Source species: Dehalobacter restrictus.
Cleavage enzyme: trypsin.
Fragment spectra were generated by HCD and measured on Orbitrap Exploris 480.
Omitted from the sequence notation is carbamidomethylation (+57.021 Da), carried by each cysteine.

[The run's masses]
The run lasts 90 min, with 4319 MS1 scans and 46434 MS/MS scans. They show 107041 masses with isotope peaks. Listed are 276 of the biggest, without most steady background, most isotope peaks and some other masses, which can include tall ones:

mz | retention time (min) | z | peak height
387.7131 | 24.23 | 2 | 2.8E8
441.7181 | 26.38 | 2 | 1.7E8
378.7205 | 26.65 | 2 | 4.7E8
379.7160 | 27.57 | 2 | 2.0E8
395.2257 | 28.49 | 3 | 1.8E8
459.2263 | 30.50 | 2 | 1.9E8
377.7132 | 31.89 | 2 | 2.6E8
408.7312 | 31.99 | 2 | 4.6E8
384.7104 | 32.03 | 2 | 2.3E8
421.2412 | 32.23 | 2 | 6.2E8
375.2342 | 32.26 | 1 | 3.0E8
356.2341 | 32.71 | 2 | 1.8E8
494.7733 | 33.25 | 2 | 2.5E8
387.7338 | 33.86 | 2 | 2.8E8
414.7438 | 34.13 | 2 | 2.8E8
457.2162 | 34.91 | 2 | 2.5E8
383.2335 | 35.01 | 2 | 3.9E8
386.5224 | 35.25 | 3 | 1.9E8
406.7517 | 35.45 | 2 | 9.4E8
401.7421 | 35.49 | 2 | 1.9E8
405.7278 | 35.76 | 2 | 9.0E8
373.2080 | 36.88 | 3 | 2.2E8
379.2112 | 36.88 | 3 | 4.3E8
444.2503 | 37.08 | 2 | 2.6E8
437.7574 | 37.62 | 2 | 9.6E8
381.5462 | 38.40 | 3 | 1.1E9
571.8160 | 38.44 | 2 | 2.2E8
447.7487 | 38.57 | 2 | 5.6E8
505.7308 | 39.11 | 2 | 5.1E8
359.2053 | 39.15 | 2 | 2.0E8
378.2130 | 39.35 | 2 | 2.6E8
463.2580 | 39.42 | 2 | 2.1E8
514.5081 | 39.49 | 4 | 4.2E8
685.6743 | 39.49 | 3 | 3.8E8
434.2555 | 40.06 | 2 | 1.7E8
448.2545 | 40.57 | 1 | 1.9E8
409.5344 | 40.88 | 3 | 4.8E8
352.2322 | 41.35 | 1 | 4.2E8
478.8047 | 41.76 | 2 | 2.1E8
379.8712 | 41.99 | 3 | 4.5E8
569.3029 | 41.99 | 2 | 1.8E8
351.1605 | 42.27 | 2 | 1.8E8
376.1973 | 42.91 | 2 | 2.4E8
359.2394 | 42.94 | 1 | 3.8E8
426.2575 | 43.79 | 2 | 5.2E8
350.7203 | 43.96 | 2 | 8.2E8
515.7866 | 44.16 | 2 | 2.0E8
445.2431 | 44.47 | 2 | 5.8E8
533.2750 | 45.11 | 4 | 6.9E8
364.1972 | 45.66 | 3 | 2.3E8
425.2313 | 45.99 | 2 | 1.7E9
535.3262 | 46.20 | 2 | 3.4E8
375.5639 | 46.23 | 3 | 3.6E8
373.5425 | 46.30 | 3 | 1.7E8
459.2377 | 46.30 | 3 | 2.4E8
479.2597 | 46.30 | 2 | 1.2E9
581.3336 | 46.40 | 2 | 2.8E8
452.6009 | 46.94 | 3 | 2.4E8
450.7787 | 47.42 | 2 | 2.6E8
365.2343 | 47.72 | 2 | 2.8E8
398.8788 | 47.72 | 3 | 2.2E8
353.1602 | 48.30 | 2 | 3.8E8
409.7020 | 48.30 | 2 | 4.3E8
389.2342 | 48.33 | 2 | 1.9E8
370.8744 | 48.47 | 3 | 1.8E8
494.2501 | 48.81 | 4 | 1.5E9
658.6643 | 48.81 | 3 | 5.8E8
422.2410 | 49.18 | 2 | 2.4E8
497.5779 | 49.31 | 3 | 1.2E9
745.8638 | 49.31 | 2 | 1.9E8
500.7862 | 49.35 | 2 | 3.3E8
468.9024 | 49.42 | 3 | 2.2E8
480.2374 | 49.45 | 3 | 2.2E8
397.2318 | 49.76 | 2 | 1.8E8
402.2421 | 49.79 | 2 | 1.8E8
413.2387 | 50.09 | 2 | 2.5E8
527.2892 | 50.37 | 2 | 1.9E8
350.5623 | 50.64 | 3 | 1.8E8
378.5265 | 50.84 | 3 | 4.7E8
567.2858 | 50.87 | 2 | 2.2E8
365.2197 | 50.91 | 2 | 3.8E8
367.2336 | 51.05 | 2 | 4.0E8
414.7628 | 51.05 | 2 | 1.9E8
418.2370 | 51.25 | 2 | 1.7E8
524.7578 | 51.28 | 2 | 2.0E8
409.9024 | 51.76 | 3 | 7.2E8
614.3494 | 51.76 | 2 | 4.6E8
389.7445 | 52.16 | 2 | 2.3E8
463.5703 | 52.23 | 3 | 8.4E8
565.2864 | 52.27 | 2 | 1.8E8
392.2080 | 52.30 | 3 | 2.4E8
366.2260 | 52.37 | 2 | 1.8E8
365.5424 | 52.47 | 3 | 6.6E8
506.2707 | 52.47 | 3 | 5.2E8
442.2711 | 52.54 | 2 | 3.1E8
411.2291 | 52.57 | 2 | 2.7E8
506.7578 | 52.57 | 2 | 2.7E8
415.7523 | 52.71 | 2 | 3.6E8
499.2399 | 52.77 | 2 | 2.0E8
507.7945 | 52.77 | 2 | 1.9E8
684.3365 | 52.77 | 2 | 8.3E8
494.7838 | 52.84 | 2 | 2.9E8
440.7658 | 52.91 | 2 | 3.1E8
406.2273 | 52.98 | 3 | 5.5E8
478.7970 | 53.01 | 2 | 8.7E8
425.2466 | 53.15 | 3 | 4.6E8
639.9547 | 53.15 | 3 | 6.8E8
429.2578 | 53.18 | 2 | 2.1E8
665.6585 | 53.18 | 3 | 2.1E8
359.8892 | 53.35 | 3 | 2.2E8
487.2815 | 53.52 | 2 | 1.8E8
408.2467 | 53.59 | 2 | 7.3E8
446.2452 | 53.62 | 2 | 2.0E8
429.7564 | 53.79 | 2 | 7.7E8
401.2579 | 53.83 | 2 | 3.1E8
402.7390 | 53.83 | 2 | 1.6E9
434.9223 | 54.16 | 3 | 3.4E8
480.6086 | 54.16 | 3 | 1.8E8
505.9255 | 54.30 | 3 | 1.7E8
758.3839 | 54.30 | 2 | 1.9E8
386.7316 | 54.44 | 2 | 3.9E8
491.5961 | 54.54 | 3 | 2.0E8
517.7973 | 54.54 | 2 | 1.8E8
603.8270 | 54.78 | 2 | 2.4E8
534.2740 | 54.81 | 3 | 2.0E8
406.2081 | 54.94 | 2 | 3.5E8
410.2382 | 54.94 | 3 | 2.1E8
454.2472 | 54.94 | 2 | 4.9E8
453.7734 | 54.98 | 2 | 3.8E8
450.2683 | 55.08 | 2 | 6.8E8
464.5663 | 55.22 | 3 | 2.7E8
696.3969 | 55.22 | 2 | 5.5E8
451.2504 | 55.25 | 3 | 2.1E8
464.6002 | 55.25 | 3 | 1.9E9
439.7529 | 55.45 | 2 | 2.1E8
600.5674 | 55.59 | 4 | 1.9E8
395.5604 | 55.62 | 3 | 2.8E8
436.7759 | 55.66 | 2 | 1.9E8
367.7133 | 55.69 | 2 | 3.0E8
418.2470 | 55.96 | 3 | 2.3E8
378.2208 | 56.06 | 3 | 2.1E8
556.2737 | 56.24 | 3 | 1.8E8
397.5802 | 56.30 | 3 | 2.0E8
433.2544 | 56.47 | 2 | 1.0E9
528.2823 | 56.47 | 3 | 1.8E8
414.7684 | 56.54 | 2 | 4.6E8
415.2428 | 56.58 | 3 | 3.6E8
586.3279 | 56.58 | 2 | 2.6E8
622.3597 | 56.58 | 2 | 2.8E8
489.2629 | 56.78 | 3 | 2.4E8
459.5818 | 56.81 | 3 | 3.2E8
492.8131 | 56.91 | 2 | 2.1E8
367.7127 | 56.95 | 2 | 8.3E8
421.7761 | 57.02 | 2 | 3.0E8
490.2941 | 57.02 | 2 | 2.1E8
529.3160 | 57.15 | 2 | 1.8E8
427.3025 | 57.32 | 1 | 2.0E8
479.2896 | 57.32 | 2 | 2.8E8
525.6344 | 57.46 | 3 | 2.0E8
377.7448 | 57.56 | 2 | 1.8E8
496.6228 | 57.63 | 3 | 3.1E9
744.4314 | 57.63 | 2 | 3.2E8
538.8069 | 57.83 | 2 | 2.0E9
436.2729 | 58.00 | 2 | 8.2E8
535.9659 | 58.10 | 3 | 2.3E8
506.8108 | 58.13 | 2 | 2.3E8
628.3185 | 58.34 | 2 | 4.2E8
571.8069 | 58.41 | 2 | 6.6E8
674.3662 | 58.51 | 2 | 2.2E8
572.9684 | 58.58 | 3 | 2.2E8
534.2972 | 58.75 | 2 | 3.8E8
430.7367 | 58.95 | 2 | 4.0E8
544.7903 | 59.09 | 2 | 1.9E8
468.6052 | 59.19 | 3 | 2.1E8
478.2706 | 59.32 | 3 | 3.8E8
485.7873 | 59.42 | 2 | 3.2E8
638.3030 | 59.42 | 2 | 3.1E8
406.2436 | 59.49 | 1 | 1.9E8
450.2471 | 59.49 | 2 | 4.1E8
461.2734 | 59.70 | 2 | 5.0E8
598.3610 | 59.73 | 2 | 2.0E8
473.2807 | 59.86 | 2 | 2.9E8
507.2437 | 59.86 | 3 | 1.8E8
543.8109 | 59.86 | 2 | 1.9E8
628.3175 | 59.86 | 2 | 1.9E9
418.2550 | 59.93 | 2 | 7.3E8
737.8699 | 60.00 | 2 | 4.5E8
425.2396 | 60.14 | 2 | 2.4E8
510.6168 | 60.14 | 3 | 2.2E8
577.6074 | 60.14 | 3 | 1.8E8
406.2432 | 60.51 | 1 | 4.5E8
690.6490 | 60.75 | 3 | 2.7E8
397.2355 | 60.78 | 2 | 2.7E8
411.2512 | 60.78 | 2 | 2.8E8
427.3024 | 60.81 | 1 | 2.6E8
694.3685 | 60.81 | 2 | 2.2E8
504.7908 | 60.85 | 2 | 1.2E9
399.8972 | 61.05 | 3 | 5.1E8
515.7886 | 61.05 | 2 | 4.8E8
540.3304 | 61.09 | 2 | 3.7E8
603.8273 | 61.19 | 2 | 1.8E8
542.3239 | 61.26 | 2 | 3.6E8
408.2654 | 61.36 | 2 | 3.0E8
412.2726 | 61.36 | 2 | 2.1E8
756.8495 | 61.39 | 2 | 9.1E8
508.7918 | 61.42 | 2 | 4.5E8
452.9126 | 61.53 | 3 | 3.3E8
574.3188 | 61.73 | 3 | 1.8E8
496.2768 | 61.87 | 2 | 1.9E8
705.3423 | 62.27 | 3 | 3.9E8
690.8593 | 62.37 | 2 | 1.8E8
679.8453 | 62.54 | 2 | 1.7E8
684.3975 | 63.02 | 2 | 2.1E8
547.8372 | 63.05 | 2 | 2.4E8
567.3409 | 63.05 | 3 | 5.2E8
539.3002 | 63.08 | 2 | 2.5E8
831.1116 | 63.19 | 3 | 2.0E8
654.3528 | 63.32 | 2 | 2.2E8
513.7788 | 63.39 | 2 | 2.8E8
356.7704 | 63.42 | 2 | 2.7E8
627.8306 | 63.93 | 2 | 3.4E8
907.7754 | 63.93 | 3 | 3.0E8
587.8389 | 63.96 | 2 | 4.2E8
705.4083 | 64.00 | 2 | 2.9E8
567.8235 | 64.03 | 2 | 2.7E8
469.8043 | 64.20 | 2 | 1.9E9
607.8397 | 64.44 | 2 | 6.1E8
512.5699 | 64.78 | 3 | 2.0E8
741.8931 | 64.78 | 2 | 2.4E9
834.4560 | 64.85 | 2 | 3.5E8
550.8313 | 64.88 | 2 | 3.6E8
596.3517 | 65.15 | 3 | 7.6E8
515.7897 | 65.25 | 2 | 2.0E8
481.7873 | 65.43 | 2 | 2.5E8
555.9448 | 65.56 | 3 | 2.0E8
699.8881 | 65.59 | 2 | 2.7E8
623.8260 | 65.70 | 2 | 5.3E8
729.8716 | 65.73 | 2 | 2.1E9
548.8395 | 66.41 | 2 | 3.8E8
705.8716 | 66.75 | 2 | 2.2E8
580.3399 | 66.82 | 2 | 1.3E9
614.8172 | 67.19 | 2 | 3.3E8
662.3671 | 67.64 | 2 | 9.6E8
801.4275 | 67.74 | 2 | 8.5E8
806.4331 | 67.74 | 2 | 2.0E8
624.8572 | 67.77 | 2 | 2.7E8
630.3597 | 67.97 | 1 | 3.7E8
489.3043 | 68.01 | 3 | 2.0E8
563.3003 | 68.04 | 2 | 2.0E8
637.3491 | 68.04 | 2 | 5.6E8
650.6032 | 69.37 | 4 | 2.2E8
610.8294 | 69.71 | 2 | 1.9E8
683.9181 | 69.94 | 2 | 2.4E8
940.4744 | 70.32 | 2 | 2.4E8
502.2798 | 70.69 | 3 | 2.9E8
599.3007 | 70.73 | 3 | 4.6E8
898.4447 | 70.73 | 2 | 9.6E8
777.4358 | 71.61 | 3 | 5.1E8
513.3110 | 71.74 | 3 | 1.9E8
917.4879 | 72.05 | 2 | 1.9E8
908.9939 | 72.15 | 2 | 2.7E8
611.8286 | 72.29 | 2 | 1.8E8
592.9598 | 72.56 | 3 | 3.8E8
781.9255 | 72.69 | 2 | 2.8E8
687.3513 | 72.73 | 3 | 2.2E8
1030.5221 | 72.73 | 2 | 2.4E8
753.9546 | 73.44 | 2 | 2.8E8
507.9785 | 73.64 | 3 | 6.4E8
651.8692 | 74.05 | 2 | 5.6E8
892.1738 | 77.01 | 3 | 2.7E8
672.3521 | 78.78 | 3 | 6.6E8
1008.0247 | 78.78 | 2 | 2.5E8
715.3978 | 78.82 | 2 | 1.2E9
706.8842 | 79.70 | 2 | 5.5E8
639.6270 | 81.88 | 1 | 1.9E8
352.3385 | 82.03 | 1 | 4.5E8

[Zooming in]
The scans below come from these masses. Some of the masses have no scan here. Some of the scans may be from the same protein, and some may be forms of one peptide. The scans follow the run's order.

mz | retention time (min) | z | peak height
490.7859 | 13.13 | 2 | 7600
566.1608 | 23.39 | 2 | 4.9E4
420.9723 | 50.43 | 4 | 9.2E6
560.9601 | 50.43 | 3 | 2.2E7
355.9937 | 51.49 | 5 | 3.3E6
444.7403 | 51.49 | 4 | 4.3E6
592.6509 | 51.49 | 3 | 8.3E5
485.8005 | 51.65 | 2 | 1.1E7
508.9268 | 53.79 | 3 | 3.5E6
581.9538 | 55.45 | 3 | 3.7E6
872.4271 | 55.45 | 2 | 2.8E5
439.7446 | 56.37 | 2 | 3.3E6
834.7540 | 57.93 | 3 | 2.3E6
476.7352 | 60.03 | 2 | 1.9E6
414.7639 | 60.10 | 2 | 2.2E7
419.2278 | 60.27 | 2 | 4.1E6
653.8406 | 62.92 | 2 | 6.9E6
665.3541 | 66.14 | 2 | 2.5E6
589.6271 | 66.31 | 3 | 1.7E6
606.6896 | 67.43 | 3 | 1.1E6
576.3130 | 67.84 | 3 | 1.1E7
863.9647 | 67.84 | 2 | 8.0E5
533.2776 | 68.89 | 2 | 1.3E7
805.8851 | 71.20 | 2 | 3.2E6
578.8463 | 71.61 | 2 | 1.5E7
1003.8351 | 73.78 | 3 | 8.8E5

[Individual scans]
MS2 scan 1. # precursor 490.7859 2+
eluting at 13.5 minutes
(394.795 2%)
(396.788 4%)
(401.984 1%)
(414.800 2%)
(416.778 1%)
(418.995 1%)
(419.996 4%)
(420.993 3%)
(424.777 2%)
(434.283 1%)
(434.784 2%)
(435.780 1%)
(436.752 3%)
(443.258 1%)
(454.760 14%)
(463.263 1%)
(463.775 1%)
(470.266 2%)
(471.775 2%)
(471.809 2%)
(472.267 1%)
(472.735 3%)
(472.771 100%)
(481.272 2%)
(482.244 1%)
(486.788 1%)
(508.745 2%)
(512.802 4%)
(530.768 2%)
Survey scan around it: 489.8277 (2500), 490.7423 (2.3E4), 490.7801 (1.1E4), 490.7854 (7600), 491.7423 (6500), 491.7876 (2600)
Leading candidate: not identified

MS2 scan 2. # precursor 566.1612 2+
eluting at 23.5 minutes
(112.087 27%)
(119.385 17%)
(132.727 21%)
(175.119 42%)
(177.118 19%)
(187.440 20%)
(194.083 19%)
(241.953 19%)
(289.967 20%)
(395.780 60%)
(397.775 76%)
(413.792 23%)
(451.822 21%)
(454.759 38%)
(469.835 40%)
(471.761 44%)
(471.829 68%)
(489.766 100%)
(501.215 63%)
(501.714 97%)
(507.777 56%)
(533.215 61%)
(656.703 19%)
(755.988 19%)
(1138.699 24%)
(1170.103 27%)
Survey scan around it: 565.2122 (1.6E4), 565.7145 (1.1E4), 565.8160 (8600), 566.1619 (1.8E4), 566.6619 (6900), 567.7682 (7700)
Leading candidate: no confident match

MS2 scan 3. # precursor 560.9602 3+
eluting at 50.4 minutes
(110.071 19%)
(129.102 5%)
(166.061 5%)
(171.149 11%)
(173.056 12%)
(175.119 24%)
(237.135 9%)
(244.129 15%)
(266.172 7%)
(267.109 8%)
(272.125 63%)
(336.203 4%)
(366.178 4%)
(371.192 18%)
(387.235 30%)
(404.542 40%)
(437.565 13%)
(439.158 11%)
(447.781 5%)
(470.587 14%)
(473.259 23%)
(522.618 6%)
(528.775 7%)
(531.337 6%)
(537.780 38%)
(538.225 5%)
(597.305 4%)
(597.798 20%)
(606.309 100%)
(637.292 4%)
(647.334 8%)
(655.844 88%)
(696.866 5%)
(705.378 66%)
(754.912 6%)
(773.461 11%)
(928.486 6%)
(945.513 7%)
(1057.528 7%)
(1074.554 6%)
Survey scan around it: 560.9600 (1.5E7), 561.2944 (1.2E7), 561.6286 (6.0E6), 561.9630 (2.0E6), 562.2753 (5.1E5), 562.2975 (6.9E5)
Leading candidate: DGVVVHEGDLESLRR, very high
Matched peaks:
(110.071 19%) imm(H)
(129.102 5%) none
(166.061 5%) none
(171.149 11%) none
(173.056 12%) b2
(175.119 24%) y1
(237.135 9%) int VH
(244.129 15%) a3
(266.172 7%) y4++
(267.109 8%) int HE
(272.125 63%) b3
(336.203 4%) int VVH
(366.178 4%) int VHE
(371.192 18%) b4
(387.235 30%) y6++
(404.542 40%) none
(437.565 13%) none
(439.158 11%) int HEGD
(447.781 5%) none
(470.587 14%) y12+++
(473.259 23%) y8++
(522.618 6%) y14+++
(528.775 7%) y9-H2O++
(531.337 6%) y4
(537.780 38%) y9++
(538.225 5%) none
(597.305 4%) y10-H2O++
(597.798 20%) y10-NH3++
(606.309 100%) y10++
(637.292 4%) none
(647.334 8%) y11-NH3++
(655.844 88%) y11++
(696.866 5%) y12-NH3++
(705.378 66%) y12++
(754.912 6%) y13++
(773.461 11%) y6
(928.486 6%) y8-NH3
(945.513 7%) y8
(1057.528 7%) y9-NH3
(1074.554 6%) y9

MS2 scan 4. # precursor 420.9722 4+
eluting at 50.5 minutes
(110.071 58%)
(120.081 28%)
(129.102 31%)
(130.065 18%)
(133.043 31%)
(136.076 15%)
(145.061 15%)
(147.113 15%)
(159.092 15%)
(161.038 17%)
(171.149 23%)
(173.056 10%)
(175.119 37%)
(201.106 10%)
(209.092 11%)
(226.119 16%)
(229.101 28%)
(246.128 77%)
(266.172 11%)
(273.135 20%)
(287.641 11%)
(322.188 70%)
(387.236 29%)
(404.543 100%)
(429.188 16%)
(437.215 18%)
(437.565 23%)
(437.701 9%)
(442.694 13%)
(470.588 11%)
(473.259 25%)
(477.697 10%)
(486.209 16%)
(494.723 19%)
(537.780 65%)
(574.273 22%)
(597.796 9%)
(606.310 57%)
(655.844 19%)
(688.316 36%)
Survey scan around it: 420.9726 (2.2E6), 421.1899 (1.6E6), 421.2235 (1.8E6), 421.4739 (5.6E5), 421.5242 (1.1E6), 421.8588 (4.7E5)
The same neutral mass as scan 3, in a different charge state and at about the same time. Shared peaks include that scan's y1, y4++, y6++, y8++, y9++, y10++, y11++ and y12+++.
Leading candidate: DGVVVHEGDLESLRR, very high
Matched peaks:
(110.071 58%) imm(H)
(120.081 28%) none
(129.102 31%) none
(130.065 18%) none
(133.043 31%) none
(136.076 15%) none
(145.061 15%) a2
(147.113 15%) none
(159.092 15%) none
(161.038 17%) none
(171.149 23%) none
(173.056 10%) b2
(175.119 37%) y1
(201.106 10%) none
(209.092 11%) none
(226.119 16%) none
(229.101 28%) none
(246.128 77%) none
(266.172 11%) y4++
(273.135 20%) none
(287.641 11%) none
(322.188 70%) none
(387.236 29%) y6++
(404.543 100%) y10+++
(429.188 16%) none
(437.215 18%) none
(437.565 23%) y11+++
(437.701 9%) none
(442.694 13%) none
(470.588 11%) y12+++
(473.259 25%) y8++
(477.697 10%) none
(486.209 16%) none
(494.723 19%) none
(537.780 65%) y9++
(574.273 22%) none
(597.796 9%) y10-NH3++
(606.310 57%) y10++
(655.844 19%) y11++
(688.316 36%) none

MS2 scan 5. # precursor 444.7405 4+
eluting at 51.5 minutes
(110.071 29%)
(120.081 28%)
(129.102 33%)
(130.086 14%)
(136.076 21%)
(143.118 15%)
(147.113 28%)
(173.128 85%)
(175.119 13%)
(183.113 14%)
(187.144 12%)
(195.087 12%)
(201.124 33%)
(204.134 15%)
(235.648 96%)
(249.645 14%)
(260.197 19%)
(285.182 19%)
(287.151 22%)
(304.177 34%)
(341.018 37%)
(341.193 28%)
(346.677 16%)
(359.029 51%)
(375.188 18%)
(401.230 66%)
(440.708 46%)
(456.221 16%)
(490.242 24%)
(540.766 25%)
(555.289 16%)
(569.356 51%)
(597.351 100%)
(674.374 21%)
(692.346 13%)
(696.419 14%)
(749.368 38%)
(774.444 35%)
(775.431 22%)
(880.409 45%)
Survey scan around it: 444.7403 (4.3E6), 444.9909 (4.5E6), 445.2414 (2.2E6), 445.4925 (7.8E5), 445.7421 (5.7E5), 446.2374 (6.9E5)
Leading candidate: FRPPVVTVMGHVDHGK, very high
Matched peaks:
(110.071 29%) imm(H)
(120.081 28%) imm(F)
(129.102 33%) y1-H2O
(130.086 14%) y1-NH3
(136.076 21%) none
(143.118 15%) none
(147.113 28%) y1
(173.128 85%) int VT-CO
(175.119 13%) none
(183.113 14%) int VT-H2O
(187.144 12%) none
(195.087 12%) int GH
(201.124 33%) int VT
(204.134 15%) y2
(235.648 96%) none
(249.645 14%) b4++
(260.197 19%) none
(285.182 19%) none
(287.151 22%) b2-NH3
(304.177 34%) b2
(341.018 37%) none
(341.193 28%) y3
(346.677 16%) y6++
(359.029 51%) none
(375.188 18%) y7++
(401.230 66%) b3
(440.708 46%) y8++
(456.221 16%) y4
(490.242 24%) y9++
(540.766 25%) y10++
(555.289 16%) y5
(569.356 51%) a5
(597.351 100%) b5
(674.374 21%) none
(692.346 13%) y6
(696.419 14%) b6
(749.368 38%) y7
(774.444 35%) none
(775.431 22%) none
(880.409 45%) y8

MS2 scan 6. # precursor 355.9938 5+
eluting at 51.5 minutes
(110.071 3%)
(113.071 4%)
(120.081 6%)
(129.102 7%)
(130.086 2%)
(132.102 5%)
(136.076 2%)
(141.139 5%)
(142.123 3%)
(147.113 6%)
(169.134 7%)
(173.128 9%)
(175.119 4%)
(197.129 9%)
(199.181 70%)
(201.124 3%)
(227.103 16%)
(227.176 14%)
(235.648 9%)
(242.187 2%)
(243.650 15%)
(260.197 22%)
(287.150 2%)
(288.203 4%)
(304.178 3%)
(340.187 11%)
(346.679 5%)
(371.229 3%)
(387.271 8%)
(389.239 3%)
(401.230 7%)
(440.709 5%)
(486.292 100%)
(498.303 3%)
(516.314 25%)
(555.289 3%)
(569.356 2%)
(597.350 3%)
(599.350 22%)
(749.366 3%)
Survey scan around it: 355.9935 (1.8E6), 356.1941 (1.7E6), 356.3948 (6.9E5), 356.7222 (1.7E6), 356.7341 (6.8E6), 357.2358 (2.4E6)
The same neutral mass as scan 5, in a different charge state and at about the same time. The peaks in common include scan 5's b2, b3, b5, y1, y5, y6++, y7 and y8++.
Leading candidate: FRPPVVTVMGHVDHGK, high
Matched peaks:
(110.071 3%) imm(H)
(113.071 4%) none
(120.081 6%) imm(F)
(129.102 7%) y1-H2O
(130.086 2%) y1-NH3
(132.102 5%) none
(136.076 2%) none
(141.139 5%) none
(142.123 3%) none
(147.113 6%) y1
(169.134 7%) none
(173.128 9%) none
(175.119 4%) none
(197.129 9%) none
(199.181 70%) none
(201.124 3%) none
(227.103 16%) none
(227.176 14%) none
(235.648 9%) none
(242.187 2%) none
(243.650 15%) none
(260.197 22%) none
(287.150 2%) b2-NH3
(288.203 4%) none
(304.178 3%) b2
(340.187 11%) none
(346.679 5%) y6++
(371.229 3%) none
(387.271 8%) none
(389.239 3%) none
(401.230 7%) b3
(440.709 5%) y8++
(486.292 100%) none
(498.303 3%) none
(516.314 25%) none
(555.289 3%) y5
(569.356 2%) a5
(597.350 3%) b5
(599.350 22%) none
(749.366 3%) y7

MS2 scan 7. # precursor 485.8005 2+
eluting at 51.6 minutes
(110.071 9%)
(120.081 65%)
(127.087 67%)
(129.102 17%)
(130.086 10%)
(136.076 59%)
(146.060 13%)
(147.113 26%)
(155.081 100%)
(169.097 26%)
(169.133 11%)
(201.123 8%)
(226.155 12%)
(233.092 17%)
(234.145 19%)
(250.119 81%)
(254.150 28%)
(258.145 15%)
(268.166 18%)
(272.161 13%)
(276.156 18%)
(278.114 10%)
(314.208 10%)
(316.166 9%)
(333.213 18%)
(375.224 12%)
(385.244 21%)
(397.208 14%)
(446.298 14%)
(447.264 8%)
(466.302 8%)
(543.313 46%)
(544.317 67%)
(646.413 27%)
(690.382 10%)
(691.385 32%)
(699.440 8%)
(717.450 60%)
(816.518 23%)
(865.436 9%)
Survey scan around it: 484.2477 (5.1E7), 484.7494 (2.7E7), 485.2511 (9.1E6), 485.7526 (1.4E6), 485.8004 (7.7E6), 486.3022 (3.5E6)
Leading candidate: GPVATVLVSK, very high
Matched peaks:
(110.071 9%) none
(120.081 65%) none
(127.087 67%) a2
(129.102 17%) y1-H2O
(130.086 10%) y1-NH3
(136.076 59%) none
(146.060 13%) none
(147.113 26%) y1
(155.081 100%) b2
(169.097 26%) none
(169.133 11%) none
(201.123 8%) none
(226.155 12%) a3
(233.092 17%) none
(234.145 19%) y2
(250.119 81%) none
(254.150 28%) b3
(258.145 15%) none
(268.166 18%) int PVA
(272.161 13%) int VAT
(276.156 18%) none
(278.114 10%) none
(314.208 10%) int TVL
(316.166 9%) none
(333.213 18%) y3
(375.224 12%) none
(385.244 21%) int ATVL
(397.208 14%) none
(446.298 14%) y4
(447.264 8%) none
(466.302 8%) none
(543.313 46%) none
(544.317 67%) none
(646.413 27%) y6
(690.382 10%) none
(691.385 32%) none
(699.440 8%) y7-H2O
(717.450 60%) y7
(816.518 23%) y8
(865.436 9%) none

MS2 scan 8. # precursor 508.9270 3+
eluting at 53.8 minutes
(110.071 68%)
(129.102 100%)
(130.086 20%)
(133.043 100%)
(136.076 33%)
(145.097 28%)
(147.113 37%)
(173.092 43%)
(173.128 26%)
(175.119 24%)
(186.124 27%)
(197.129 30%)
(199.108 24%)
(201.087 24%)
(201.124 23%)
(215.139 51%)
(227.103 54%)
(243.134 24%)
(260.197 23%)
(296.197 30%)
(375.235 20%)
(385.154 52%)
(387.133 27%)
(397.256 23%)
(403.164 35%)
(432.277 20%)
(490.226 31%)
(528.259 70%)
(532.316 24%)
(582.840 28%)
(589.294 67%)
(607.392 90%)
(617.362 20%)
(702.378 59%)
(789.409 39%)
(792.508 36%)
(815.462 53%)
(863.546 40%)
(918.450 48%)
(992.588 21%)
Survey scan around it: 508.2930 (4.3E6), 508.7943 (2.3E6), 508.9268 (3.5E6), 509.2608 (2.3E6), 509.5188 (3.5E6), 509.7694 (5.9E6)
Compared with scan 3, this peptide measures about 156.10 Da lighter. The peaks in common include scan 3's y1. Shifted by that mass, divided by the ion's charge: that scan's y4 to 375.24 (y3 here), y6 to 617.36 (y5 here), y8 to 789.41 (y7 here), y9 to 918.45 (y8 here), y10++ to 528.26 (y9++ here).
Leading candidate: DGVVVHEGDLESLR, high
Matched peaks:
(110.071 68%) imm(H)
(129.102 100%) none
(130.086 20%) none
(133.043 100%) none
(136.076 33%) none
(145.097 28%) none
(147.113 37%) none
(173.092 43%) none
(173.128 26%) none
(175.119 24%) y1
(186.124 27%) none
(197.129 30%) none
(199.108 24%) none
(201.087 24%) none
(201.124 23%) none
(215.139 51%) none
(227.103 54%) none
(243.134 24%) none
(260.197 23%) none
(296.197 30%) none
(375.235 20%) y3
(385.154 52%) none
(387.133 27%) none
(397.256 23%) none
(403.164 35%) none
(432.277 20%) none
(490.226 31%) none
(528.259 70%) y9++
(532.316 24%) none
(582.840 28%) none
(589.294 67%) none
(607.392 90%) none
(617.362 20%) y5
(702.378 59%) none
(789.409 39%) y7
(792.508 36%) none
(815.462 53%) none
(863.546 40%) none
(918.450 48%) y8
(992.588 21%) none
Another precursor seems to contribute: VTLLVEEGR, 2+, precursor 508.29. Ions: b2 201.12, y4 490.23, y5 589.29, y6 702.38, y7 815.46

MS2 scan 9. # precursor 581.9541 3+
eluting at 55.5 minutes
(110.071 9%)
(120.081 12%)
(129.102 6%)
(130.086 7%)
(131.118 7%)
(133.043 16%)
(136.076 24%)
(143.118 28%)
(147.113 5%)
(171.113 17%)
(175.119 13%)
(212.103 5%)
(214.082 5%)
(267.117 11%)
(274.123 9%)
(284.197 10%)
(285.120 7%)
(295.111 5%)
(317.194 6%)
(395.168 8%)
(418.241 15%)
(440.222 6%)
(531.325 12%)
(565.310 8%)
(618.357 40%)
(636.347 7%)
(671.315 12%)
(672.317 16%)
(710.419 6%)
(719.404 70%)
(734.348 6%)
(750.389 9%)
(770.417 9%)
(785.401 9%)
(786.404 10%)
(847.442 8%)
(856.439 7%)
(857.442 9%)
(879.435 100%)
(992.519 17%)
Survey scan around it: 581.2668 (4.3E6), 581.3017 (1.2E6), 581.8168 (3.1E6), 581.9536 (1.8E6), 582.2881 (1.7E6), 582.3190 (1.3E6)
Leading candidate: EHQPLEYPNAGSVFR, very high
Matched peaks:
(110.071 9%) imm(H)
(120.081 12%) imm(F)
(129.102 6%) none
(130.086 7%) none
(131.118 7%) none
(133.043 16%) none
(136.076 24%) imm(Y)
(143.118 28%) none
(147.113 5%) none
(171.113 17%) none
(175.119 13%) y1
(212.103 5%) none
(214.082 5%) none
(267.117 11%) none
(274.123 9%) none
(284.197 10%) none
(285.120 7%) none
(295.111 5%) none
(317.194 6%) none
(395.168 8%) b3
(418.241 15%) none
(440.222 6%) none
(531.325 12%) none
(565.310 8%) y5
(618.357 40%) none
(636.347 7%) y6
(671.315 12%) none
(672.317 16%) none
(710.419 6%) none
(719.404 70%) none
(734.348 6%) b6
(750.389 9%) y7
(770.417 9%) none
(785.401 9%) none
(786.404 10%) none
(847.442 8%) y8
(856.439 7%) none
(857.442 9%) none
(879.435 100%) none
(992.519 17%) none
Another precursor seems to contribute: GLICTSLTAAR, 2+, precursor 581.82. Ions: b2 171.11, b3 284.20, y3 317.19, y4 418.24, y5 531.33, y6 618.36, y7 719.40, y8 879.44, y9 992.52

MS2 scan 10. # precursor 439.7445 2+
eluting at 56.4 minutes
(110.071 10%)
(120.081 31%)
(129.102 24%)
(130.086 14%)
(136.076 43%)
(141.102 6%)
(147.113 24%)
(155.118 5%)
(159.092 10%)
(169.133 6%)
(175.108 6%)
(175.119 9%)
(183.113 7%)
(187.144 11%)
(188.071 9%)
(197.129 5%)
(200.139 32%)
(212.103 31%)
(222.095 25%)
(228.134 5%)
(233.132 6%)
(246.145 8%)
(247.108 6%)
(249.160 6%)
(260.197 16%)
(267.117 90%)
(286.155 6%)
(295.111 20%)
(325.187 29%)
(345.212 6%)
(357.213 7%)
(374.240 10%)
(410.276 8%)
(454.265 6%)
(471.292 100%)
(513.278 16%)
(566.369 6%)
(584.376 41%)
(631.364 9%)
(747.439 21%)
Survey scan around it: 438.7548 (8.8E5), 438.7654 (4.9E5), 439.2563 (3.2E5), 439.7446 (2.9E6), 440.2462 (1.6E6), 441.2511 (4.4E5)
Leading candidate: MYLPNIK, very high
Matched peaks:
(110.071 10%) none
(120.081 31%) none
(129.102 24%) y1-H2O
(130.086 14%) y1-NH3
(136.076 43%) imm(Y)
(141.102 6%) none
(147.113 24%) y1
(155.118 5%) none
(159.092 10%) none
(169.133 6%) none
(175.108 6%) none
(175.119 9%) none
(183.113 7%) none
(187.144 11%) none
(188.071 9%) none
(197.129 5%) none
(200.139 32%) int NI-CO
(212.103 31%) int PN
(222.095 25%) none
(228.134 5%) int NI
(233.132 6%) none
(246.145 8%) none
(247.108 6%) none
(249.160 6%) none
(260.197 16%) y2
(267.117 90%) a2
(286.155 6%) none
(295.111 20%) b2
(325.187 29%) int LPN
(345.212 6%) none
(357.213 7%) y3-NH3
(374.240 10%) y3
(410.276 8%) none
(454.265 6%) y4-NH3
(471.292 100%) y4
(513.278 16%) none
(566.369 6%) none
(584.376 41%) y5
(631.364 9%) none
(747.439 21%) y6

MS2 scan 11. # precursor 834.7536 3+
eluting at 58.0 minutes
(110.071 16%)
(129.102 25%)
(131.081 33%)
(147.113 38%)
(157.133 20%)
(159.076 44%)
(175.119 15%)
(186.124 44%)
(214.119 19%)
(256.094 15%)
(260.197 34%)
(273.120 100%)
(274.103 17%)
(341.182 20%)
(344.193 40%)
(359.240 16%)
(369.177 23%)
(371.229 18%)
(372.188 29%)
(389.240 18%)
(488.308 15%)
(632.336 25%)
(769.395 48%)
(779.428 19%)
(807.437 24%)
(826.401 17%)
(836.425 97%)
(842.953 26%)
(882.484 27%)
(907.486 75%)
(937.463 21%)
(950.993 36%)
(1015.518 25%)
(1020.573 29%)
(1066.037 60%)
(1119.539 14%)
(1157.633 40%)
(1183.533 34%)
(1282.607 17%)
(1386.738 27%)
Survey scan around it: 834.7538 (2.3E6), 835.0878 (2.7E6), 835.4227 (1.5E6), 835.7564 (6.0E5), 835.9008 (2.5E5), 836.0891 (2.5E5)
Leading candidate: SANVTESEAGGITQHIGAYQVEIK, very high
Matched peaks:
(110.071 16%) imm(H)
(129.102 25%) y1-H2O
(131.081 33%) a2
(147.113 38%) y1
(157.133 20%) none
(159.076 44%) b2
(175.119 15%) none
(186.124 44%) int NV-CO
(214.119 19%) int NV
(256.094 15%) b3-NH3
(260.197 34%) y2
(273.120 100%) b3
(274.103 17%) none
(341.182 20%) none
(344.193 40%) a4
(359.240 16%) none
(369.177 23%) none
(371.229 18%) y3-H2O
(372.188 29%) b4
(389.240 18%) y3
(488.308 15%) y4
(632.336 25%) none
(769.395 48%) none
(779.428 19%) y6
(807.437 24%) y15++
(826.401 17%) none
(836.425 97%) none
(842.953 26%) y16++
(882.484 27%) none
(907.486 75%) y8
(937.463 21%) none
(950.993 36%) y18++
(1015.518 25%) y19++
(1020.573 29%) y9
(1066.037 60%) y20++
(1119.539 14%) none
(1157.633 40%) y10
(1183.533 34%) none
(1282.607 17%) none
(1386.738 27%) y12

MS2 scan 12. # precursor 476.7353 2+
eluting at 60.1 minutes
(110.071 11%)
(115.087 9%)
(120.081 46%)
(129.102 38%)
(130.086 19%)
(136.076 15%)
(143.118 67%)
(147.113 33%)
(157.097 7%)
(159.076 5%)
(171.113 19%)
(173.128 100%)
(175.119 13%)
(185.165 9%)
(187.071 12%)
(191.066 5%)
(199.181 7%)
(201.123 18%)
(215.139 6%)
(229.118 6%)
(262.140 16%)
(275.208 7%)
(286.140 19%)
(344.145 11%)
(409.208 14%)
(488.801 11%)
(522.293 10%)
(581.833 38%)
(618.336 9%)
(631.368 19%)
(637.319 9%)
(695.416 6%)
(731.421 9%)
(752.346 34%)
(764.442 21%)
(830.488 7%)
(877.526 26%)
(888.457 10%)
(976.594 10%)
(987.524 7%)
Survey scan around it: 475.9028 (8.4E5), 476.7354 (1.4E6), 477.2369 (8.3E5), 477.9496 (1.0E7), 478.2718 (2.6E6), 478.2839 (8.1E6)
Leading candidate: SLDDLFDK, very high
Matched peaks:
(110.071 11%) none
(115.087 9%) none
(120.081 46%) imm(F)
(129.102 38%) y1-H2O
(130.086 19%) y1-NH3
(136.076 15%) none
(143.118 67%) none
(147.113 33%) y1
(157.097 7%) none
(159.076 5%) none
(171.113 19%) none
(173.128 100%) a2
(175.119 13%) none
(185.165 9%) none
(187.071 12%) none
(191.066 5%) none
(199.181 7%) none
(201.123 18%) b2
(215.139 6%) none
(229.118 6%) int LD
(262.140 16%) y2
(275.208 7%) none
(286.140 19%) none
(344.145 11%) int LDD
(409.208 14%) y3
(488.801 11%) none
(522.293 10%) y4
(581.833 38%) none
(618.336 9%) none
(631.368 19%) none
(637.319 9%) y5
(695.416 6%) none
(731.421 9%) none
(752.346 34%) y6
(764.442 21%) none
(830.488 7%) none
(877.526 26%) none
(888.457 10%) none
(976.594 10%) none
(987.524 7%) none

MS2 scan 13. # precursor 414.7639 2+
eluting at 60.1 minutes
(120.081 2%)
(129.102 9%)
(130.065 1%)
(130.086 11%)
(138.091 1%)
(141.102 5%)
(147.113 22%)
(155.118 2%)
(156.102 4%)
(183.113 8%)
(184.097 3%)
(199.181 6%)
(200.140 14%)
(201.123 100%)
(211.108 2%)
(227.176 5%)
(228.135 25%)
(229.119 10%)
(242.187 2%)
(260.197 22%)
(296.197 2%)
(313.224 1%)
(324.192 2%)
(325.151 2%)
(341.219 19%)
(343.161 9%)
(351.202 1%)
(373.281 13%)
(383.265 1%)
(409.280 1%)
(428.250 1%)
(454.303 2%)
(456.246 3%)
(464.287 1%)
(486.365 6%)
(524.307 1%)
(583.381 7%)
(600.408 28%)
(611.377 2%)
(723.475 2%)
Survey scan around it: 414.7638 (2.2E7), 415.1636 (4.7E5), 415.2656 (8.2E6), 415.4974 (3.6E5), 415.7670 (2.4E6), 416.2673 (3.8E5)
Leading candidate: DLNIIIK, high
Matched peaks:
(120.081 2%) none
(129.102 9%) y1-H2O
(130.065 1%) none
(130.086 11%) y1-NH3
(138.091 1%) none
(141.102 5%) none
(147.113 22%) y1
(155.118 2%) none
(156.102 4%) none
(183.113 8%) none
(184.097 3%) none
(199.181 6%) int II-CO
(200.140 14%) int LN-CO
(201.123 100%) a2
(211.108 2%) b2-H2O
(227.176 5%) int II
(228.135 25%) int LN
(229.119 10%) b2
(242.187 2%) y2-H2O
(260.197 22%) y2
(296.197 2%) none
(313.224 1%) none
(324.192 2%) none
(325.151 2%) b3-H2O
(341.219 19%) int LNI
(343.161 9%) b3
(351.202 1%) none
(373.281 13%) y3
(383.265 1%) none
(409.280 1%) none
(428.250 1%) a4
(454.303 2%) int LNII
(456.246 3%) b4
(464.287 1%) none
(486.365 6%) y4
(524.307 1%) none
(583.381 7%) y5-NH3
(600.408 28%) y5
(611.377 2%) none
(723.475 2%) none

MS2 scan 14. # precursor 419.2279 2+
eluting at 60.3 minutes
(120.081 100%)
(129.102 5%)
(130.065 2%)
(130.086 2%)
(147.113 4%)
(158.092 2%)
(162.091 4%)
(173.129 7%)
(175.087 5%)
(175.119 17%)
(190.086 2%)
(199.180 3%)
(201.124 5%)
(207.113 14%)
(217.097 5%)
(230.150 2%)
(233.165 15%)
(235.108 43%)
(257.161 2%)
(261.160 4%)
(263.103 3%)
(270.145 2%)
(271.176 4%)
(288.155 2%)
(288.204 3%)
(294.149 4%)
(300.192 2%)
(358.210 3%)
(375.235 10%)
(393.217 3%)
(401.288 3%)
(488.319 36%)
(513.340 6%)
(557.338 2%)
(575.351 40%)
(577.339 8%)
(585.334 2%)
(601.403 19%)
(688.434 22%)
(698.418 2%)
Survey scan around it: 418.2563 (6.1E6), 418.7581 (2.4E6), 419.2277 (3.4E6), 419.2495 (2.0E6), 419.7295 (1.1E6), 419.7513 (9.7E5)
Leading candidate: DFSSILR, high
Matched peaks:
(120.081 100%) imm(F)
(129.102 5%) none
(130.065 2%) none
(130.086 2%) none
(147.113 4%) none
(158.092 2%) y1-NH3
(162.091 4%) none
(173.129 7%) int SI-CO
(175.087 5%) none
(175.119 17%) y1
(190.086 2%) none
(199.180 3%) none
(201.124 5%) int SI
(207.113 14%) none
(217.097 5%) none
(230.150 2%) none
(233.165 15%) none
(235.108 43%) a2
(257.161 2%) none
(261.160 4%) none
(263.103 3%) b2
(270.145 2%) int SSI-H2O
(271.176 4%) y2-NH3
(288.155 2%) int SSI
(288.204 3%) y2
(294.149 4%) none
(300.192 2%) none
(358.210 3%) none
(375.235 10%) none
(393.217 3%) none
(401.288 3%) y3
(488.319 36%) y4
(513.340 6%) none
(557.338 2%) y5-H2O
(575.351 40%) y5
(577.339 8%) none
(585.334 2%) none
(601.403 19%) none
(688.434 22%) none
(698.418 2%) none

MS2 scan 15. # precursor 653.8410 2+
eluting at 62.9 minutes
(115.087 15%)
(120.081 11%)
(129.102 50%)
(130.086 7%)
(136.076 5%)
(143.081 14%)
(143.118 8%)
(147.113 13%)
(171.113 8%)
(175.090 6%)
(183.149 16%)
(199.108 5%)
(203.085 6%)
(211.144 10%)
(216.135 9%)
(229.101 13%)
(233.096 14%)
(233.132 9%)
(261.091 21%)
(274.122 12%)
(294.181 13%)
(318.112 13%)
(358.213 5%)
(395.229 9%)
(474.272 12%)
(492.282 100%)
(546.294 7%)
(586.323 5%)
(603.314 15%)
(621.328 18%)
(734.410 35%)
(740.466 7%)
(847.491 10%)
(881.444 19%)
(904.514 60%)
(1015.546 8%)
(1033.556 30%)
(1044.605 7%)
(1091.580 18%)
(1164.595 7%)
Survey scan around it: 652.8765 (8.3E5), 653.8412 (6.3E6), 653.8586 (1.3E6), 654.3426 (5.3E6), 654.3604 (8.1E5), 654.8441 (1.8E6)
Leading candidate: AAMEGLLEPTFK, very high
Matched peaks:
(115.087 15%) a2
(120.081 11%) imm(F)
(129.102 50%) y1-H2O
(130.086 7%) y1-NH3
(136.076 5%) none
(143.081 14%) b2
(143.118 8%) int GL-CO
(147.113 13%) y1
(171.113 8%) int GL
(175.090 6%) int AM-CO
(183.149 16%) none
(199.108 5%) int PT
(203.085 6%) int AM
(211.144 10%) none
(216.135 9%) none
(229.101 13%) none
(233.096 14%) int ME-CO
(233.132 9%) none
(261.091 21%) int ME
(274.122 12%) b3
(294.181 13%) y2
(318.112 13%) int MEG
(358.213 5%) none
(395.229 9%) y3
(474.272 12%) y4-H2O
(492.282 100%) y4
(546.294 7%) none
(586.323 5%) none
(603.314 15%) y5-H2O
(621.328 18%) y5
(734.410 35%) y6
(740.466 7%) none
(847.491 10%) y7
(881.444 19%) none
(904.514 60%) y8
(1015.546 8%) y9-H2O
(1033.556 30%) y9
(1044.605 7%) none
(1091.580 18%) none
(1164.595 7%) y10

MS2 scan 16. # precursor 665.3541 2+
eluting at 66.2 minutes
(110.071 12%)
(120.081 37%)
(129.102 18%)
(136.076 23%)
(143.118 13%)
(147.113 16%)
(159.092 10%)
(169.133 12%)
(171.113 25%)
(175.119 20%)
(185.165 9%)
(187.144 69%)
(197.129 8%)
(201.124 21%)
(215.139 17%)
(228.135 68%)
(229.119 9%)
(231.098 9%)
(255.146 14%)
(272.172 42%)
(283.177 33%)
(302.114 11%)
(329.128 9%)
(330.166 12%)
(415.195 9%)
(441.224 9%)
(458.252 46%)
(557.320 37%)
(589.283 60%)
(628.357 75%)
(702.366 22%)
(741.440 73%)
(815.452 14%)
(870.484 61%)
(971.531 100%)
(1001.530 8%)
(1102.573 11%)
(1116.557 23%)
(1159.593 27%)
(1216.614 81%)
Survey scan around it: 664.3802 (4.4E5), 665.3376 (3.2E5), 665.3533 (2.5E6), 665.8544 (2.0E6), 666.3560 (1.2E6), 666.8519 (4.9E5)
Leading candidate: IGGMTELAVWPR, very high
Matched peaks:
(110.071 12%) none
(120.081 37%) none
(129.102 18%) none
(136.076 23%) none
(143.118 13%) a2
(147.113 16%) none
(159.092 10%) imm(W)
(169.133 12%) none
(171.113 25%) b2
(175.119 20%) y1
(185.165 9%) none
(187.144 69%) none
(197.129 8%) none
(201.124 21%) none
(215.139 17%) none
(228.135 68%) b3
(229.119 9%) none
(231.098 9%) int TE
(255.146 14%) y2-NH3
(272.172 42%) y2
(283.177 33%) none
(302.114 11%) none
(329.128 9%) none
(330.166 12%) none
(415.195 9%) none
(441.224 9%) y3-NH3
(458.252 46%) y3
(557.320 37%) y4
(589.283 60%) none
(628.357 75%) y5
(702.366 22%) none
(741.440 73%) y6
(815.452 14%) none
(870.484 61%) y7
(971.531 100%) y8
(1001.530 8%) none
(1102.573 11%) y9
(1116.557 23%) none
(1159.593 27%) y10
(1216.614 81%) y11
Another precursor seems to contribute: TIDWLLPESEK, 2+, precursor 665.85. Ions: y1 147.11, b2 215.14, b3 330.17, y5 589.28, y6 702.37, y7 815.45, y8 1001.53, y9 1116.56

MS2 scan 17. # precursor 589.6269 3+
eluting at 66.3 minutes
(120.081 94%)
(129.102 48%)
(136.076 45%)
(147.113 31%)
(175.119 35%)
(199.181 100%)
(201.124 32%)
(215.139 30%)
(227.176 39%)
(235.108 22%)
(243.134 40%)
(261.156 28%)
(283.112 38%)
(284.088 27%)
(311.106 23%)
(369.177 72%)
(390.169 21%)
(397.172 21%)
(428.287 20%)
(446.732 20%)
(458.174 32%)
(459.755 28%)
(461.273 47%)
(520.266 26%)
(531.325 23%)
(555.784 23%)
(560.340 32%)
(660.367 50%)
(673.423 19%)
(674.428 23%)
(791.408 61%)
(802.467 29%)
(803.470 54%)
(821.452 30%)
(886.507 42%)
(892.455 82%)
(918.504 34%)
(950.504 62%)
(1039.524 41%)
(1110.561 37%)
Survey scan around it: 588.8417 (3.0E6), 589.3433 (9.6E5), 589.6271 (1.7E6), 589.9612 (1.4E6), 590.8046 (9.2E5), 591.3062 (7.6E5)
Leading candidate: EGDILEAFTMEEVKR, very high
Matched peaks:
(120.081 94%) imm(F)
(129.102 48%) none
(136.076 45%) none
(147.113 31%) none
(175.119 35%) y1
(199.181 100%) none
(201.124 32%) none
(215.139 30%) none
(227.176 39%) none
(235.108 22%) none
(243.134 40%) none
(261.156 28%) none
(283.112 38%) none
(284.088 27%) b3-H2O
(311.106 23%) none
(369.177 72%) none
(390.169 21%) none
(397.172 21%) b4-H2O
(428.287 20%) none
(446.732 20%) y7++
(458.174 32%) none
(459.755 28%) none
(461.273 47%) none
(520.266 26%) y8++
(531.325 23%) y4
(555.784 23%) y9++
(560.340 32%) none
(660.367 50%) y5
(673.423 19%) none
(674.428 23%) none
(791.408 61%) y6
(802.467 29%) none
(803.470 54%) none
(821.452 30%) none
(886.507 42%) none
(892.455 82%) y7
(918.504 34%) none
(950.504 62%) none
(1039.524 41%) y8
(1110.561 37%) y9
Another precursor seems to contribute: LLM(ox)ELVSLNK, 2+, precursor 588.34. Ions: y1 147.11, b2 227.18, y2 261.16, y4 461.27, y5 560.34, y6 673.42, y7 802.47

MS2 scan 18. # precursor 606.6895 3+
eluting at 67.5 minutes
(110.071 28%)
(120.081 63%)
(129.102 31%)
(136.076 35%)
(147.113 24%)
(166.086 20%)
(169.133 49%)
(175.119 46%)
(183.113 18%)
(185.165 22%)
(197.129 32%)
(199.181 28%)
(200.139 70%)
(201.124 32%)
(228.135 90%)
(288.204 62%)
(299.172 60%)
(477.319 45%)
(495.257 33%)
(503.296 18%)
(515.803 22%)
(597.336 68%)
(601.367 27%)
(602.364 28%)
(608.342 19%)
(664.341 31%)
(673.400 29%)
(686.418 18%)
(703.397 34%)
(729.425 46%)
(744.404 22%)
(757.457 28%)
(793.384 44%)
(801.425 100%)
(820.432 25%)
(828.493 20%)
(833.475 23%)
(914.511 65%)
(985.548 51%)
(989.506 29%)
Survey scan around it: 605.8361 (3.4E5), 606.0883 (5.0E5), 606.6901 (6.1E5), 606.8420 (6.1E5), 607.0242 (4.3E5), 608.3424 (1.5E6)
Leading candidate: HIIIPESLSVQELALR, moderate
Matched peaks:
(110.071 28%) imm(H)
(120.081 63%) none
(129.102 31%) none
(136.076 35%) none
(147.113 24%) none
(166.086 20%) none
(169.133 49%) none
(175.119 46%) y1
(183.113 18%) none
(185.165 22%) none
(197.129 32%) none
(199.181 28%) none
(200.139 70%) none
(201.124 32%) none
(228.135 90%) none
(288.204 62%) y2
(299.172 60%) none
(477.319 45%) b4
(495.257 33%) none
(503.296 18%) none
(515.803 22%) none
(597.336 68%) none
(601.367 27%) y5
(602.364 28%) none
(608.342 19%) none
(664.341 31%) none
(673.400 29%) none
(686.418 18%) none
(703.397 34%) none
(729.425 46%) y6
(744.404 22%) none
(757.457 28%) none
(793.384 44%) none
(801.425 100%) none
(820.432 25%) none
(828.493 20%) y7
(833.475 23%) none
(914.511 65%) none
(985.548 51%) none
(989.506 29%) none

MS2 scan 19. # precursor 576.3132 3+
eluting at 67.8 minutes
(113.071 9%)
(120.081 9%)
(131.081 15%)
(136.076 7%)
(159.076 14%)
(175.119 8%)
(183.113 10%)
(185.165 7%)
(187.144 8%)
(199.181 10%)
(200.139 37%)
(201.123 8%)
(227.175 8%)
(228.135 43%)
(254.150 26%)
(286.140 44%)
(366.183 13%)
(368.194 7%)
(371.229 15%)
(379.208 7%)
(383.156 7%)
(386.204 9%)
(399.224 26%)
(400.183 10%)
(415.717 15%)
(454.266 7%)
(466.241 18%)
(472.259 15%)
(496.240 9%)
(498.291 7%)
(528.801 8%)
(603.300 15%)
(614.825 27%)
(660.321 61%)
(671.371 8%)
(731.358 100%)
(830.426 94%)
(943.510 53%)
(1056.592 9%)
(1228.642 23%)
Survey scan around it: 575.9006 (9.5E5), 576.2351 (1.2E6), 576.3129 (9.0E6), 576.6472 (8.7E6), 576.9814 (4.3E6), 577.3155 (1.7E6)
Leading candidate: GTLNIGDIIVAGHSFGR, very high
Matched peaks:
(113.071 9%) none
(120.081 9%) imm(F)
(131.081 15%) a2
(136.076 7%) none
(159.076 14%) b2
(175.119 8%) y1
(183.113 10%) none
(185.165 7%) none
(187.144 8%) none
(199.181 10%) int II-CO
(200.139 37%) int LN-CO
(201.123 8%) none
(227.175 8%) int II
(228.135 43%) int LN
(254.150 26%) b3-H2O
(286.140 44%) int IGD
(366.183 13%) y7++
(368.194 7%) b4-H2O
(371.229 15%) none
(379.208 7%) y3
(383.156 7%) none
(386.204 9%) b4
(399.224 26%) int IGDI
(400.183 10%) int NIGD
(415.717 15%) y8++
(454.266 7%) none
(466.241 18%) y4
(472.259 15%) y9++
(496.240 9%) none
(498.291 7%) none
(528.801 8%) y10++
(603.300 15%) y5
(614.825 27%) y12++
(660.321 61%) y6
(671.371 8%) y13++
(731.358 100%) y7
(830.426 94%) y8
(943.510 53%) y9
(1056.592 9%) y10
(1228.642 23%) y12

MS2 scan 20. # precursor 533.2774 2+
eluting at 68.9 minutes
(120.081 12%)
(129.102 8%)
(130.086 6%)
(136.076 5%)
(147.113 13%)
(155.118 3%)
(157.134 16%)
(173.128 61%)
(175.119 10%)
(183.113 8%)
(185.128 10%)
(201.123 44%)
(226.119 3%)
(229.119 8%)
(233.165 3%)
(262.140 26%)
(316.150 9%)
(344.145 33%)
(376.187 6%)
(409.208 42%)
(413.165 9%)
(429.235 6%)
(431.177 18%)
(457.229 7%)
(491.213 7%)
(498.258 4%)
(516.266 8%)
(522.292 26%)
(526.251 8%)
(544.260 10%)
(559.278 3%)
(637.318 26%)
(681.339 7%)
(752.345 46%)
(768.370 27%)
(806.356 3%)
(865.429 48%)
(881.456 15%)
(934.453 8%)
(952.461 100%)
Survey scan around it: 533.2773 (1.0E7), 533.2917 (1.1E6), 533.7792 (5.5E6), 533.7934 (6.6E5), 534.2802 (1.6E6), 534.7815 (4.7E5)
Compared with scan 12, this peptide measures about 113.08 Da heavier. The peaks in common include scan 12's y1, y2, y3, y4, y5 and y6.
Leading candidate: ISLDDLFDK, very high
Matched peaks:
(120.081 12%) imm(F)
(129.102 8%) y1-H2O
(130.086 6%) y1-NH3
(136.076 5%) none
(147.113 13%) y1
(155.118 3%) none
(157.134 16%) none
(173.128 61%) a2
(175.119 10%) none
(183.113 8%) b2-H2O
(185.128 10%) none
(201.123 44%) b2
(226.119 3%) none
(229.119 8%) int LD
(233.165 3%) none
(262.140 26%) y2
(316.150 9%) int SLD
(344.145 33%) int LDD
(376.187 6%) int DLF
(409.208 42%) y3
(413.165 9%) none
(429.235 6%) b4
(431.177 18%) int SLDD
(457.229 7%) int LDDL
(491.213 7%) int DDLF
(498.258 4%) none
(516.266 8%) a5
(522.292 26%) y4
(526.251 8%) b5-H2O
(544.260 10%) b5
(559.278 3%) none
(637.318 26%) y5
(681.339 7%) none
(752.345 46%) y6
(768.370 27%) none
(806.356 3%) none
(865.429 48%) y7
(881.456 15%) none
(934.453 8%) y8-H2O
(952.461 100%) y8

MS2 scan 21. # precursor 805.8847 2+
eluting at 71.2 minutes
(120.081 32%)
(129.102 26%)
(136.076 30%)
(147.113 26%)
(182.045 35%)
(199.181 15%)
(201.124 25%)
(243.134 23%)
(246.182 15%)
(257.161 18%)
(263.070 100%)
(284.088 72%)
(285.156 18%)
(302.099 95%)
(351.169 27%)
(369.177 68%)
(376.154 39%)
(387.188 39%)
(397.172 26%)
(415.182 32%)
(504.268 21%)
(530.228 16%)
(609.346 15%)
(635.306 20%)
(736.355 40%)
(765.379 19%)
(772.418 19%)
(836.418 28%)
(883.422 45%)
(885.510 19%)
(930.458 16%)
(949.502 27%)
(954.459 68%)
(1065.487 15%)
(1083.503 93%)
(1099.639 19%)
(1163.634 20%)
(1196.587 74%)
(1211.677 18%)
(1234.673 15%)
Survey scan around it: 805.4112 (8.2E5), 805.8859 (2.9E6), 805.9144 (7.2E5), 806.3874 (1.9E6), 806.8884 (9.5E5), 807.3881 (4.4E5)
Compared with scan 17, this peptide measures about 156.10 Da lighter. Shifted by that mass: scan 17's y5 to 504.27 (y4 here), y6 to 635.31 (y5 here), y7 to 736.36 (y6 here), y8 to 883.42 (y7 here), y9 to 954.46 (y8 here).
Leading candidate: EGDILEAFTMEEVK, very high
Matched peaks:
(120.081 32%) imm(F)
(129.102 26%) y1-H2O
(136.076 30%) none
(147.113 26%) y1
(182.045 35%) none
(199.181 15%) none
(201.124 25%) none
(243.134 23%) int LE
(246.182 15%) y2
(257.161 18%) none
(263.070 100%) none
(284.088 72%) b3-H2O
(285.156 18%) none
(302.099 95%) b3
(351.169 27%) none
(369.177 68%) none
(376.154 39%) none
(387.188 39%) a4
(397.172 26%) b4-H2O
(415.182 32%) b4
(504.268 21%) y4
(530.228 16%) none
(609.346 15%) none
(635.306 20%) y5
(736.355 40%) y6
(765.379 19%) none
(772.418 19%) none
(836.418 28%) none
(883.422 45%) y7
(885.510 19%) none
(930.458 16%) none
(949.502 27%) none
(954.459 68%) y8
(1065.487 15%) y9-H2O
(1083.503 93%) y9
(1099.639 19%) none
(1163.634 20%) none
(1196.587 74%) y10
(1211.677 18%) none
(1234.673 15%) none

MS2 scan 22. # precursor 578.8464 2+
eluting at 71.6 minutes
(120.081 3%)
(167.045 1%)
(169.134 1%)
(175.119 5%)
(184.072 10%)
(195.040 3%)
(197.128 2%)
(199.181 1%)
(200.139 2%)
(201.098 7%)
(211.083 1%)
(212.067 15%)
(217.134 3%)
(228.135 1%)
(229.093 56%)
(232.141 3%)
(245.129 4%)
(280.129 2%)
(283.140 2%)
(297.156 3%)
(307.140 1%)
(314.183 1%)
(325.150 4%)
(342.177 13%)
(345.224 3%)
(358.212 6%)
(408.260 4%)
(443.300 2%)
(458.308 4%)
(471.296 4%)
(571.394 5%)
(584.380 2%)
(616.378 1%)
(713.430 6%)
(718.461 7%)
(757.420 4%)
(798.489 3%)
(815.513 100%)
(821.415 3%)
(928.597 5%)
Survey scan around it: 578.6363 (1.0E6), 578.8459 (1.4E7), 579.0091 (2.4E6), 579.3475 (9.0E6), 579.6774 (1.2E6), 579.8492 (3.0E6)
Leading candidate: NNIPFLLLGR, very high
Matched peaks:
(120.081 3%) imm(F)
(167.045 1%) none
(169.134 1%) none
(175.119 5%) y1
(184.072 10%) none
(195.040 3%) none
(197.128 2%) none
(199.181 1%) none
(200.139 2%) int NI-CO
(201.098 7%) a2
(211.083 1%) b2-H2O
(212.067 15%) b2-NH3
(217.134 3%) int PF-CO
(228.135 1%) int NI
(229.093 56%) b2
(232.141 3%) y2
(245.129 4%) int PF
(280.129 2%) none
(283.140 2%) none
(297.156 3%) none
(307.140 1%) none
(314.183 1%) a3
(325.150 4%) b3-NH3
(342.177 13%) b3
(345.224 3%) y3
(358.212 6%) int IPF
(408.260 4%) y7++
(443.300 2%) none
(458.308 4%) y4
(471.296 4%) int IPFL
(571.394 5%) y5
(584.380 2%) int PFLLL
(616.378 1%) none
(713.430 6%) none
(718.461 7%) y6
(757.420 4%) none
(798.489 3%) y7-NH3
(815.513 100%) y7
(821.415 3%) none
(928.597 5%) y8

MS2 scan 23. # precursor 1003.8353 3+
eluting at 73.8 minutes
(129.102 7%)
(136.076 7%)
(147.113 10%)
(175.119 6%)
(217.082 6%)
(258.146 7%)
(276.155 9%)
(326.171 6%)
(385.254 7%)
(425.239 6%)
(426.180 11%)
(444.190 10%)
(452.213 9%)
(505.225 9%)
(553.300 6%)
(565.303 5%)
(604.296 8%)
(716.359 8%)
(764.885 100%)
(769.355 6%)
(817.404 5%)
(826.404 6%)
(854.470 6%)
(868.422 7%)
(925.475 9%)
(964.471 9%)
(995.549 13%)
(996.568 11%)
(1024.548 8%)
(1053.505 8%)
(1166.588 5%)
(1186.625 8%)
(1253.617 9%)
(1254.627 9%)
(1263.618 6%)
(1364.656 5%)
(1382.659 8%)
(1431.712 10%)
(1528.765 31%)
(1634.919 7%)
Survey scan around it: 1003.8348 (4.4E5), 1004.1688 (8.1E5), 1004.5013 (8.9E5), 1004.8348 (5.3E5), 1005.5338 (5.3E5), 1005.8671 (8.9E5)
Leading candidate: AGPSMPVEVQGLSEVPPAGEIFNVVNDEK, very high
Matched peaks:
(129.102 7%) y1-H2O
(136.076 7%) none
(147.113 10%) y1
(175.119 6%) none
(217.082 6%) int SE
(258.146 7%) y2-H2O
(276.155 9%) y2
(326.171 6%) int PVE
(385.254 7%) none
(425.239 6%) int PVEV
(426.180 11%) b5-H2O
(444.190 10%) b5
(452.213 9%) int PPAGE
(505.225 9%) y4
(553.300 6%) int PVEVQ
(565.303 5%) none
(604.296 8%) y5
(716.359 8%) y13++
(764.885 100%) y14++
(769.355 6%) b8
(817.404 5%) y7
(826.404 6%) none
(854.470 6%) none
(868.422 7%) b9
(925.475 9%) none
(964.471 9%) y8
(995.549 13%) none
(996.568 11%) none
(1024.548 8%) none
(1053.505 8%) b11
(1166.588 5%) b12
(1186.625 8%) none
(1253.617 9%) b13
(1254.627 9%) b13 iso1
(1263.618 6%) y11
(1364.656 5%) b14-H2O
(1382.659 8%) b14
(1431.712 10%) y13
(1528.765 31%) y14
(1634.919 7%) none

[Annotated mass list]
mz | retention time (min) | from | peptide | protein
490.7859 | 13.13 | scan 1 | unknown | -
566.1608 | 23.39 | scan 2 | unknown | -
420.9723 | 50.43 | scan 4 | DGVVVHEGDLESLRR | infB
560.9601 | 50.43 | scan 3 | DGVVVHEGDLESLRR | infB
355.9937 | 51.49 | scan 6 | FRPPVVTVMGHVDHGK | infB
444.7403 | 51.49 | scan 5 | FRPPVVTVMGHVDHGK | infB
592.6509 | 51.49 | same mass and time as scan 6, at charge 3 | FRPPVVTVMGHVDHGK | infB
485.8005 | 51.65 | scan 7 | GPVATVLVSK | infB
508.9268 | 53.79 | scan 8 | DGVVVHEGDLESLR | infB
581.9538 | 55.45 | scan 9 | EHQPLEYPNAGSVFR | murB
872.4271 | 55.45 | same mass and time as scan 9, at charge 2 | EHQPLEYPNAGSVFR | murB
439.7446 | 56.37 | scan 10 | MYLPNIK | murB
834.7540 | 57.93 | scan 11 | SANVTESEAGGITQHIGAYQVEIK | infB
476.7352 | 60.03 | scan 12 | SLDDLFDK | infB
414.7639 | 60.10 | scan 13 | DLNIIIK | infB
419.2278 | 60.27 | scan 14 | DFSSILR | infB
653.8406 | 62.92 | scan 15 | AAMEGLLEPTFK | infB
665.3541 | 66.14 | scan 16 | IGGMTELAVWPR | murB
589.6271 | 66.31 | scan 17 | EGDILEAFTMEEVKR | infB
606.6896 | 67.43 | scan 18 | HIIIPESLSVQELALR (uncertain) | infB, if the peptide is right
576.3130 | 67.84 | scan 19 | GTLNIGDIIVAGHSFGR | infB
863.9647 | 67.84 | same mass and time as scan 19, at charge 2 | GTLNIGDIIVAGHSFGR | infB
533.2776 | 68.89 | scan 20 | ISLDDLFDK | infB
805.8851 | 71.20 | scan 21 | EGDILEAFTMEEVK | infB
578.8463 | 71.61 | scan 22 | NNIPFLLLGR | murB
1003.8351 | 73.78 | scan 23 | AGPSMPVEVQGLSEVPPAGEIFNVVNDEK | infB

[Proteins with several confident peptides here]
- Scans 3, 4, 5, 6, 7, 8, 11, 12, 13, 14, 15, 17, 19, 20, 21 and 23: 14 peptides of Translation initiation factor IF-2 (infB, A0A857DH42). These scans cover residues 438-444, 546-561, 570-593, 736-762, 777-805, 829-837, 845-851, 937-948, 990-1004 and 1030-1044 of its 1046 residues. Scan 18 may belong here too.
- Scans 9, 10, 16 and 22: 4 peptides of UDP-N-acetylenolpyruvoylglucosamine reductase (murB, A0A857DIM5). These scans cover residues 1-7, 24-35, 50-59 and 206-220 of its 291 residues.